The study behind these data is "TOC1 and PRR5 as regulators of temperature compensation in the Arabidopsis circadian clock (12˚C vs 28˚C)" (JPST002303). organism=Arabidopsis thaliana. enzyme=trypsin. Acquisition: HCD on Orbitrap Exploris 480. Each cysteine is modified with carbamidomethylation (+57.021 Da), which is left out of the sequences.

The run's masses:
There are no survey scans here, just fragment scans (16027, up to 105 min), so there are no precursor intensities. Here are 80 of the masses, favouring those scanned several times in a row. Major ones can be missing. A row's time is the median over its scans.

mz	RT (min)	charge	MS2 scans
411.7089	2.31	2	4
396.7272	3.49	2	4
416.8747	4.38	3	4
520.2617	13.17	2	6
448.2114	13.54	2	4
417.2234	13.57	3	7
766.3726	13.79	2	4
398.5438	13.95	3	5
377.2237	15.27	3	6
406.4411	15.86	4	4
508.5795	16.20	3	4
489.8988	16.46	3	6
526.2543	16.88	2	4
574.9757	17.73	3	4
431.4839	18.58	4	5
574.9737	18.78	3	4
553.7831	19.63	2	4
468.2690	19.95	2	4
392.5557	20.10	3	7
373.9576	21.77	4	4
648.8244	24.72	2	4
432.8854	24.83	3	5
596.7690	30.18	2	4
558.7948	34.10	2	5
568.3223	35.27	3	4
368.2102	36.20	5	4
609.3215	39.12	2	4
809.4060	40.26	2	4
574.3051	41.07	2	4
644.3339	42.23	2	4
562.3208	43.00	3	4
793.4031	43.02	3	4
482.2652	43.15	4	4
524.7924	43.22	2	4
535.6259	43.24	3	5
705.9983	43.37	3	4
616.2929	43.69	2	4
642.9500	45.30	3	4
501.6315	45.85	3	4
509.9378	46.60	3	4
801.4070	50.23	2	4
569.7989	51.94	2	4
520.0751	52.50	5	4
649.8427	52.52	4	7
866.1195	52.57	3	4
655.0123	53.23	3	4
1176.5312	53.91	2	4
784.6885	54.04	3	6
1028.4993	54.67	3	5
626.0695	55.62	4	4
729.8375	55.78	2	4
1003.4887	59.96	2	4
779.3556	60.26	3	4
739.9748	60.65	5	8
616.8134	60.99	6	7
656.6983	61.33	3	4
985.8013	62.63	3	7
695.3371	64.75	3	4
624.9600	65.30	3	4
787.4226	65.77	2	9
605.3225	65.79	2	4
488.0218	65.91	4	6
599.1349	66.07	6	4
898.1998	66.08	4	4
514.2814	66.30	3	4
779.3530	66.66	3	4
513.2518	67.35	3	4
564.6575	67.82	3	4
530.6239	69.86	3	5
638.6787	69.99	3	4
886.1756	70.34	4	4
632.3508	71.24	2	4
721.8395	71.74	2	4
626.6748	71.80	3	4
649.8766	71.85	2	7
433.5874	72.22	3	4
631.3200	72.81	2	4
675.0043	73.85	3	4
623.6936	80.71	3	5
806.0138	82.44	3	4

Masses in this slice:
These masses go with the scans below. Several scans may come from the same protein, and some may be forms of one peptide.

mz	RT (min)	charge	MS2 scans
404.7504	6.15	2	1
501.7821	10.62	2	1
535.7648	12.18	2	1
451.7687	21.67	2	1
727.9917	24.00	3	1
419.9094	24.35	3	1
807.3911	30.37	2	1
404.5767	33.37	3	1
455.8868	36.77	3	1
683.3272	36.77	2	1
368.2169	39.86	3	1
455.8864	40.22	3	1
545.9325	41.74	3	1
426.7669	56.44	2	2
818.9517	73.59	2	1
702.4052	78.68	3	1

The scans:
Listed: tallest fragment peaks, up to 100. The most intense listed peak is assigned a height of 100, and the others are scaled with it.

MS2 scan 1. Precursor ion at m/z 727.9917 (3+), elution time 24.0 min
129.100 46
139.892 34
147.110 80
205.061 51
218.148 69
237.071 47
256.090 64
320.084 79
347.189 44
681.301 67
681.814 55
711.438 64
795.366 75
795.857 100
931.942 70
Labelled peaks: {"129.100": "y1-H2O", "147.110": "y1", "205.061": "b2", "218.148": "y2", "256.090": "b3-CH4SO", "320.084": "b3", "347.189": "y3", "681.301": "y12 2+", "795.366": "y14 2+", "931.942": "y17 2+"}
Best match: M[Oxidation]GDSSVEVTDENREAAQEAK (high)
From: FAM10 family protein At4g22670 (At4g22670, Q93YR3)

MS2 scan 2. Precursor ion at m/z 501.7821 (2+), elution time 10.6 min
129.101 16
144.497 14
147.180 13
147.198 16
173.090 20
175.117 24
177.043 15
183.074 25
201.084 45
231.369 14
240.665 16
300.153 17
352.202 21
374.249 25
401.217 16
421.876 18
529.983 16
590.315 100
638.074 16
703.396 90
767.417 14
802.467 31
Labelled peaks: {"173.090": "a2", "175.117": "y1", "183.074": "b2-H2O", "201.084": "b2", "300.153": "b3", "352.202": "y6 2+", "374.249": "y3", "590.315": "y5", "703.396": "y6", "802.467": "y7"}
Best match: EAVLSEAKR (very high)
From: Alanine--tRNA ligase (ALATS, P36428)

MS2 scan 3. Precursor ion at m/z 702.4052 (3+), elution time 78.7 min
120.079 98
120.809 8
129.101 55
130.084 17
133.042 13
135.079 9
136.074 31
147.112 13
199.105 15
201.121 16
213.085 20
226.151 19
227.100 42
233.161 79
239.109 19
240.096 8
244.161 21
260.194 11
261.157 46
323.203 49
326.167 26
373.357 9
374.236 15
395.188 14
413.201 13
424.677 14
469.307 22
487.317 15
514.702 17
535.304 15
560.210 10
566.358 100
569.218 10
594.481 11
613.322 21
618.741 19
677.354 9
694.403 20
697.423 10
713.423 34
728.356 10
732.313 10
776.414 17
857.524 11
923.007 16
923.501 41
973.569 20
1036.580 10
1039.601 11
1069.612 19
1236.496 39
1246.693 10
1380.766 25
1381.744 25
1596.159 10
Labelled peaks: {"120.079": "imm F", "129.101": "y1-H2O", "130.084": "y1-NH3", "147.112": "y1", "233.161": "a2", "244.161": "y4 2+", "260.194": "y2", "261.157": "b2", "326.167": "internal PDI", "374.236": "b3", "469.307": "b4-H2O", "487.317": "y4", "535.304": "y9 2+", "857.524": "y7", "923.007": "y16 2+", "923.501": "b16 2+", "1036.580": "b9", "1069.612": "y9", "1380.766": "y12"}
Best match: LFLLTHPDVPDIEKVQLK (high)
From: 26S proteasome non-ATPase regulatory subunit 6 homolog (RPN7, Q93Y35)

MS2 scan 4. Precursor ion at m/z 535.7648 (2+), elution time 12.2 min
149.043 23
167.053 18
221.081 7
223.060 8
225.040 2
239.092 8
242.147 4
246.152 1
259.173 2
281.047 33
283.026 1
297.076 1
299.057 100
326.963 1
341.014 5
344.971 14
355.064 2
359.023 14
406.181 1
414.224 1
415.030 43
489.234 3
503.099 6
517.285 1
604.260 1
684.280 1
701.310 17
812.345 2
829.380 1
Labelled peaks: {"242.147": "b3", "246.152": "y2", "406.181": "y7-H2O 2+", "489.234": "y4", "604.260": "y5", "684.280": "y6-NH3", "701.310": "y6", "812.345": "y7-NH3"}
Best match: AGLQPDNEAR (high)
From: Alanine--tRNA ligase (ALATS, P36428)

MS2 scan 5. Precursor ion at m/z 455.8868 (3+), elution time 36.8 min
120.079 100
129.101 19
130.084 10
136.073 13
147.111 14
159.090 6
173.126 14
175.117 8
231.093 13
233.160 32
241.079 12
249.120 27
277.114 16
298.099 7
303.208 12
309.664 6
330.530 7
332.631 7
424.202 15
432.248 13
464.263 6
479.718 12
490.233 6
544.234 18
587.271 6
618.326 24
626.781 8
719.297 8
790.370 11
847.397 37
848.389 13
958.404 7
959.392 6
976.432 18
Labelled peaks: {"120.079": "imm F", "129.101": "y1-H2O", "130.084": "y1-NH3", "147.111": "y1", "159.090": "imm W", "233.160": "a2", "249.120": "internal FE-CO", "277.114": "internal FE", "303.208": "y2", "309.664": "y4 2+", "424.202": "y7 2+", "432.248": "y3", "479.718": "y8-H2O 2+", "544.234": "y9-H2O 2+", "618.326": "y4", "626.781": "y10 2+", "790.370": "y6", "847.397": "y7", "959.392": "y8-NH3", "976.432": "y8"}
Best match: LFEEGGDWERK (very high)
From: 26S proteasome non-ATPase regulatory subunit 6 homolog (RPN7, Q93Y35)

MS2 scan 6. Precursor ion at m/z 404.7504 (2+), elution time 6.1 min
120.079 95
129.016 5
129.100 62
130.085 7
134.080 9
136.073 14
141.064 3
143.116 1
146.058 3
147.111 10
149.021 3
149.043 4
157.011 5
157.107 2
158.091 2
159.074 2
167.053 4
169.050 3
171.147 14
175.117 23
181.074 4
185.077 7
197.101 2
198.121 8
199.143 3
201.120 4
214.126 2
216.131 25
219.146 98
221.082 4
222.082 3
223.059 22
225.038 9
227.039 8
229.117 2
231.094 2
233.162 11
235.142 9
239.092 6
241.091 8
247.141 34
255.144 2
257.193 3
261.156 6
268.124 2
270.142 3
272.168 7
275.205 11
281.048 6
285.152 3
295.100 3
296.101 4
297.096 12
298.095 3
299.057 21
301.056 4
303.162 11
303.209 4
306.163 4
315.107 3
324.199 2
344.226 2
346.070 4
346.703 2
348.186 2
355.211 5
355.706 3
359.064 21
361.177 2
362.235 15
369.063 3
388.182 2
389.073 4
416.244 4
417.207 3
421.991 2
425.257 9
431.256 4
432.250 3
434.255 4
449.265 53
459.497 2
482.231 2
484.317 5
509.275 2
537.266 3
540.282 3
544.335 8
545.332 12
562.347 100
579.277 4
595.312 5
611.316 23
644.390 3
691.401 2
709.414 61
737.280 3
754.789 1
Labelled peaks: {"120.079": "imm F", "129.100": "y1-H2O", "130.085": "y1-NH3", "147.111": "y1", "201.120": "internal LS", "216.131": "y4-H2O 2+", "219.146": "a2", "233.162": "internal FL-CO", "247.141": "b2", "257.193": "y2-H2O", "261.156": "internal FL", "275.205": "y2", "285.152": "internal SSK-H2O", "303.162": "internal SSK", "344.226": "y3-H2O", "348.186": "internal FLS", "355.211": "y6 2+", "362.235": "y3", "416.244": "internal LSSK", "431.256": "y4-H2O", "449.265": "y4", "544.335": "y5-H2O", "562.347": "y5", "691.401": "y6-H2O", "709.414": "y6"}
Best match: VFLSSKK (very high)
From: Small ribosomal subunit protein uS17z (RPS11A, P16181) (or a close relative)

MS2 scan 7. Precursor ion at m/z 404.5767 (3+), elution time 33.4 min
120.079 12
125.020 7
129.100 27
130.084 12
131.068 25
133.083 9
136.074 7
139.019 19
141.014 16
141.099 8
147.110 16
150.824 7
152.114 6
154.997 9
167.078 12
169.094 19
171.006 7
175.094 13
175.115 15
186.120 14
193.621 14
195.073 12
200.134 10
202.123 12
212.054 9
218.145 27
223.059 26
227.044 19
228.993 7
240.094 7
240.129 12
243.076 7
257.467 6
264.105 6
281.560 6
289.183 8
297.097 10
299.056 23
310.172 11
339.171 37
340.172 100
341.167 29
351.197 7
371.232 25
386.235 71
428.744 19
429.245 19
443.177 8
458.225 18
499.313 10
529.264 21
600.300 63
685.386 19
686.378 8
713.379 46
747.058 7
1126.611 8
Labelled peaks: {"129.100": "y1-H2O", "130.084": "y1-NH3", "147.110": "y1", "193.621": "y4 2+", "200.134": "y2-H2O", "218.145": "y2", "240.129": "internal PAA", "289.183": "y3", "386.235": "y4", "458.225": "b4", "499.313": "y5", "529.264": "b5", "600.300": "b6", "685.386": "a7", "713.379": "b7"}
Best match: SRVDAAIIPAAK (high)
From: Alanine--tRNA ligase (ALATS, P36428)

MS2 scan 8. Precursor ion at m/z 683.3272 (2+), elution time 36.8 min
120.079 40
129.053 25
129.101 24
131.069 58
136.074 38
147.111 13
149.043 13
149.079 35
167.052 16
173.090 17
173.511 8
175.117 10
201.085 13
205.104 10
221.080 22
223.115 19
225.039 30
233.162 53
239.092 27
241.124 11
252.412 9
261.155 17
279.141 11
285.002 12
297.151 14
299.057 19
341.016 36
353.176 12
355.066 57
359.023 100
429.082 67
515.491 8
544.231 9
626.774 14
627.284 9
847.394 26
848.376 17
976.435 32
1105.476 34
Same neutral mass as scan 5, at another charge and at about the same time. Shared peaks include that scan's y1, y7, y8 and y10 2+.
Labelled peaks: {"120.079": "imm F", "129.101": "y1-H2O", "147.111": "y1", "233.162": "a2", "261.155": "b2", "544.231": "y9-H2O 2+", "626.774": "y10 2+", "847.394": "y7", "976.435": "y8", "1105.476": "y9"}
Best match: LFEEGGDWERK (very high)
From: 26S proteasome non-ATPase regulatory subunit 6 homolog (RPN7, Q93Y35)

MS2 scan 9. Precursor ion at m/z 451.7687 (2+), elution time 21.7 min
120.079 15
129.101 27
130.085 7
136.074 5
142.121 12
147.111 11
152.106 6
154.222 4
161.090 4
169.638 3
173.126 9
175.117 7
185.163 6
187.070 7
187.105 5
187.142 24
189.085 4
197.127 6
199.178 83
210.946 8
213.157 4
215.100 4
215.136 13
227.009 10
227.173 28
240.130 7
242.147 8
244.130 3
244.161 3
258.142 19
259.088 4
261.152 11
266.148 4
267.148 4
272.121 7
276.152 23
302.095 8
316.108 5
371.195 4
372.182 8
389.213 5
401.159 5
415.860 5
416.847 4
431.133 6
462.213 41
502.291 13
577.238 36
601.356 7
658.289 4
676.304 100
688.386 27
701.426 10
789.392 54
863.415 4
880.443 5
Labelled peaks: {"129.101": "y1-H2O", "130.085": "y1-NH3", "147.111": "y1", "187.142": "a2", "197.127": "b2-H2O", "215.136": "b2", "244.130": "y2-NH3", "261.152": "y2", "372.182": "y3-NH3", "389.213": "y3", "502.291": "y4", "601.356": "y5", "688.386": "y6"}
Best match: LTSVLQNK (very high)
From: Alanine--tRNA ligase (ALATS, P36428)
Further peaks fit a co-eluting peptide: ILVDGEEK, charge 2, m/z 451.75; its peaks: b2 227.173, y2 276.152, y4 462.213, y5 577.238, y6 676.304, y7 789.392

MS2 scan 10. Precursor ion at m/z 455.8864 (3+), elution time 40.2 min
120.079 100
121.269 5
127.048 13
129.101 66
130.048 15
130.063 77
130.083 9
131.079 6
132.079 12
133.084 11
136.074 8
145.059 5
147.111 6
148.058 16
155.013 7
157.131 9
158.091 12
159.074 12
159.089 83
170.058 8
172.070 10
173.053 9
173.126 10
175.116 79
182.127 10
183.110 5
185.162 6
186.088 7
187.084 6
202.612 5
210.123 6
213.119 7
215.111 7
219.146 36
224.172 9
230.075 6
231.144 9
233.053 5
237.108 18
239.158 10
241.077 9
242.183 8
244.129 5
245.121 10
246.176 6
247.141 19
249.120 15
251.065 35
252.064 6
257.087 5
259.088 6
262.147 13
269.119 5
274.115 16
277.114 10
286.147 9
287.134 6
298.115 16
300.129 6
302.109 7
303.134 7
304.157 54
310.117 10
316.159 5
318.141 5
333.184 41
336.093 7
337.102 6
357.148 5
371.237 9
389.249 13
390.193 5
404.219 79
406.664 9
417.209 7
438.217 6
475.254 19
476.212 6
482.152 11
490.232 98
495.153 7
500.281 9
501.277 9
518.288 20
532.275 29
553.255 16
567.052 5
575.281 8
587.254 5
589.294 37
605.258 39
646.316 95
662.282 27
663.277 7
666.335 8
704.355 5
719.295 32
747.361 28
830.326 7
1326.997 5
Labelled peaks: {"120.079": "imm F", "158.091": "y1-NH3", "159.089": "imm W", "175.116": "y1", "224.172": "b2-H2O", "230.075": "internal GGD", "237.108": "y3-NH3 2+", "242.183": "b2", "286.147": "y2-H2O", "287.134": "y2-NH3", "303.134": "y4 2+", "304.157": "y2", "371.237": "b3-H2O", "389.249": "b3", "490.232": "y3", "500.281": "b4-H2O", "518.288": "b4", "587.254": "y4-H2O", "605.258": "y4", "662.282": "y5", "704.355": "b6", "719.295": "y6", "830.326": "y7-H2O"}
Best match: KLFEEGGDWER (very high)
From: 26S proteasome non-ATPase regulatory subunit 6 homolog (RPN7, Q93Y35)

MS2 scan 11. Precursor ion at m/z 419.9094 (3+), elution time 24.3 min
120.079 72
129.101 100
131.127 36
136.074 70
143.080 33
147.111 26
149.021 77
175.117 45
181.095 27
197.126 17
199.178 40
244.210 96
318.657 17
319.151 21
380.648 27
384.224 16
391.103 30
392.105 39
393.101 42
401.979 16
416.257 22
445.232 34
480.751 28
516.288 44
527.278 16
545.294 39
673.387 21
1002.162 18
Labelled peaks: {"175.117": "y1", "199.178": "a2", "416.257": "y3", "445.232": "y7 2+", "480.751": "y8 2+", "527.278": "y4-H2O", "545.294": "y4", "673.387": "y5"}
Best match: LIAASEKEIQR (very high)
From: Thylakoid ADP,ATP carrier protein, chloroplastic (TAAC, Q9M024)

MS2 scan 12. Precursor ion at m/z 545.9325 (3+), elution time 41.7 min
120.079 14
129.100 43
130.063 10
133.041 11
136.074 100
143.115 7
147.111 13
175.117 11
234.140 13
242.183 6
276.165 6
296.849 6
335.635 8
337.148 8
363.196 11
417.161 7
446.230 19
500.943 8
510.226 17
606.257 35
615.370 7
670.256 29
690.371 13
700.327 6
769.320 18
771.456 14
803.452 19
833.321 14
Labelled peaks: {"133.041": "imm C(cam)", "136.074": "imm Y", "175.117": "y1", "242.183": "b2", "276.165": "y2", "335.635": "y5 2+", "363.196": "y3", "417.161": "y6 2+", "446.230": "y4-CH4SO", "510.226": "y4", "606.257": "y5-CH4SO", "670.256": "y5", "690.371": "b6", "769.320": "y6-CH4SO", "803.452": "b7", "833.321": "y6"}
Best match: LKVYEGLYCM[Oxidation]STR (very high)
From: 26S proteasome non-ATPase regulatory subunit 6 homolog (RPN7, Q93Y35)

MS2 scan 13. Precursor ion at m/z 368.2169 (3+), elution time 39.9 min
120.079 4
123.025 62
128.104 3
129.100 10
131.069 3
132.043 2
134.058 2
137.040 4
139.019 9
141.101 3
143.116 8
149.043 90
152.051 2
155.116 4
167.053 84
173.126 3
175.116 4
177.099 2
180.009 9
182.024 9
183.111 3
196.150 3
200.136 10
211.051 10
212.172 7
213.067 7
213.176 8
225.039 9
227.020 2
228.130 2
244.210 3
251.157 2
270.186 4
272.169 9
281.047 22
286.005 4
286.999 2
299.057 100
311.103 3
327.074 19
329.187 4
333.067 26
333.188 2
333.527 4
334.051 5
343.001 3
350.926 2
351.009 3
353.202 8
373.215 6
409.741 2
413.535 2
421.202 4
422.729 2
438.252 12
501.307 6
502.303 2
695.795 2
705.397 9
Labelled peaks: {"120.079": "imm F", "175.116": "y1", "200.136": "a2", "228.130": "b2", "251.157": "y4 2+", "272.169": "y2", "353.202": "y6 2+", "373.215": "y3", "409.741": "y7 2+", "438.252": "y8 2+", "501.307": "y4", "705.397": "y6"}
Best match: NIGLGFKTPR (high)
From: Small ribosomal subunit protein uS17z (RPS11A, P16181) (or a close relative)

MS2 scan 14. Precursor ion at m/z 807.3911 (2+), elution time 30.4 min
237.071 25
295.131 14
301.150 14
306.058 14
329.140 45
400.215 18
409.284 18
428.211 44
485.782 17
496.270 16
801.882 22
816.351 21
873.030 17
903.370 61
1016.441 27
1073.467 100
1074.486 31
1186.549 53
Labelled peaks: {"329.140": "b4", "400.215": "a5", "428.211": "b5", "816.351": "y8", "903.370": "y9", "1016.441": "y10", "1073.467": "y11", "1186.549": "y12"}
Best match: AGAEVIGISGDDSASHK (high)
From: Peroxiredoxin Q, chloroplastic (PRXQ, Q9LU86)

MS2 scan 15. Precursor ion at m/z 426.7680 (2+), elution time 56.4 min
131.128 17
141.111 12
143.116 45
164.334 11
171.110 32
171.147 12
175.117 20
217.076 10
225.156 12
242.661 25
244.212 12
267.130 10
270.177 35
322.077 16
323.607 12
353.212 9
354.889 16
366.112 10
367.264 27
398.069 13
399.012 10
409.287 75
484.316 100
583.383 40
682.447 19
Labelled peaks: nothing assigned
Best match: no confident match

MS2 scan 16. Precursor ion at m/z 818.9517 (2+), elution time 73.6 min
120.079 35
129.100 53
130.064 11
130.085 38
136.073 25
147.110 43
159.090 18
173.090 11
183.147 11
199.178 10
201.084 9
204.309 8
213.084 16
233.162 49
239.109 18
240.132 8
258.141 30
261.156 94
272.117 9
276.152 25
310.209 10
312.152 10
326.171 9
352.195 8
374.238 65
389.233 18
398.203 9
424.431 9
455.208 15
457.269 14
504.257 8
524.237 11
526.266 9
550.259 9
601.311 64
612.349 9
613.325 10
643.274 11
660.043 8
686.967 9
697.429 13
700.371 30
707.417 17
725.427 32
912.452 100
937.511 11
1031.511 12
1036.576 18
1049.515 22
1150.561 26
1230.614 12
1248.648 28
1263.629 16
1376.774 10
Relative to scan 3, this peptide measures about 468.30 Da lighter. Recurring here: that scan's b2, b3, b9 and y1. Moved by the same mass: scan 3's y9 to 601.311 (y5 here), y12 to 912.452 (y8 here).
Labelled peaks: {"120.079": "imm F", "129.100": "y1-H2O", "130.085": "y1-NH3", "147.110": "y1", "213.084": "internal PD", "233.162": "a2", "239.109": "internal TH", "258.141": "y2-H2O", "261.156": "b2", "276.152": "y2", "312.152": "internal PDV", "352.195": "internal LTH", "374.238": "b3", "389.233": "y3", "455.208": "internal PDIE", "504.257": "y4", "601.311": "y5", "697.429": "a6", "700.371": "y6", "707.417": "b6-H2O", "725.427": "b6", "912.452": "y8", "937.511": "b8", "1031.511": "y9-H2O", "1036.576": "b9", "1049.515": "y9", "1150.561": "y10", "1248.648": "b11", "1263.629": "y11"}
Best match: LFLLTHPDVPDIEK (very high)
From: 26S proteasome non-ATPase regulatory subunit 6 homolog (RPN7, Q93Y35)

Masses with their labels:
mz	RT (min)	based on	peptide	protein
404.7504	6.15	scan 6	VFLSSKK	RPS11A (or a close relative)
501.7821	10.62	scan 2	EAVLSEAKR	ALATS
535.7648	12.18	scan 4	AGLQPDNEAR	ALATS
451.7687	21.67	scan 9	LTSVLQNK	ALATS
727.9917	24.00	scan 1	M[Oxidation]GDSSVEVTDENREAAQEAK	At4g22670
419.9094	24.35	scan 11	LIAASEKEIQR	TAAC
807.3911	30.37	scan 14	AGAEVIGISGDDSASHK	PRXQ
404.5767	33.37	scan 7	SRVDAAIIPAAK	ALATS
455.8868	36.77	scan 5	LFEEGGDWERK	RPN7
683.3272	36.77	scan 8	LFEEGGDWERK	RPN7
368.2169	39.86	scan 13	NIGLGFKTPR	RPS11A (or a close relative)
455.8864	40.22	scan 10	KLFEEGGDWER	RPN7
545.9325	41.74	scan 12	LKVYEGLYCM[Oxidation]STR	RPN7
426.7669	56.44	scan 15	no label	-
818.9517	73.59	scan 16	LFLLTHPDVPDIEK	RPN7
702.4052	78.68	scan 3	LFLLTHPDVPDIEKVQLK	RPN7

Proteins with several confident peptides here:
- Scans 2, 4, 7 and 9: 4 peptides of Alanine--tRNA ligase (ALATS, P36428). These scans cover residues 198-207, 300-307, 712-720 and 836-847 of its 1003 residues.
- Scans 3, 5, 8, 10, 12 and 16: 5 peptides of 26S proteasome non-ATPase regulatory subunit 6 homolog (RPN7, Q93Y35). These scans cover residues 19-36, 164-175 and 178-190 of its 387 residues.
- Scans 6 and 13: 2 peptides of Small ribosomal subunit protein uS17z (RPS11A, P16181). These scans cover residues 15-21 and 38-47 of its 160 residues. Each could also come from a close relative.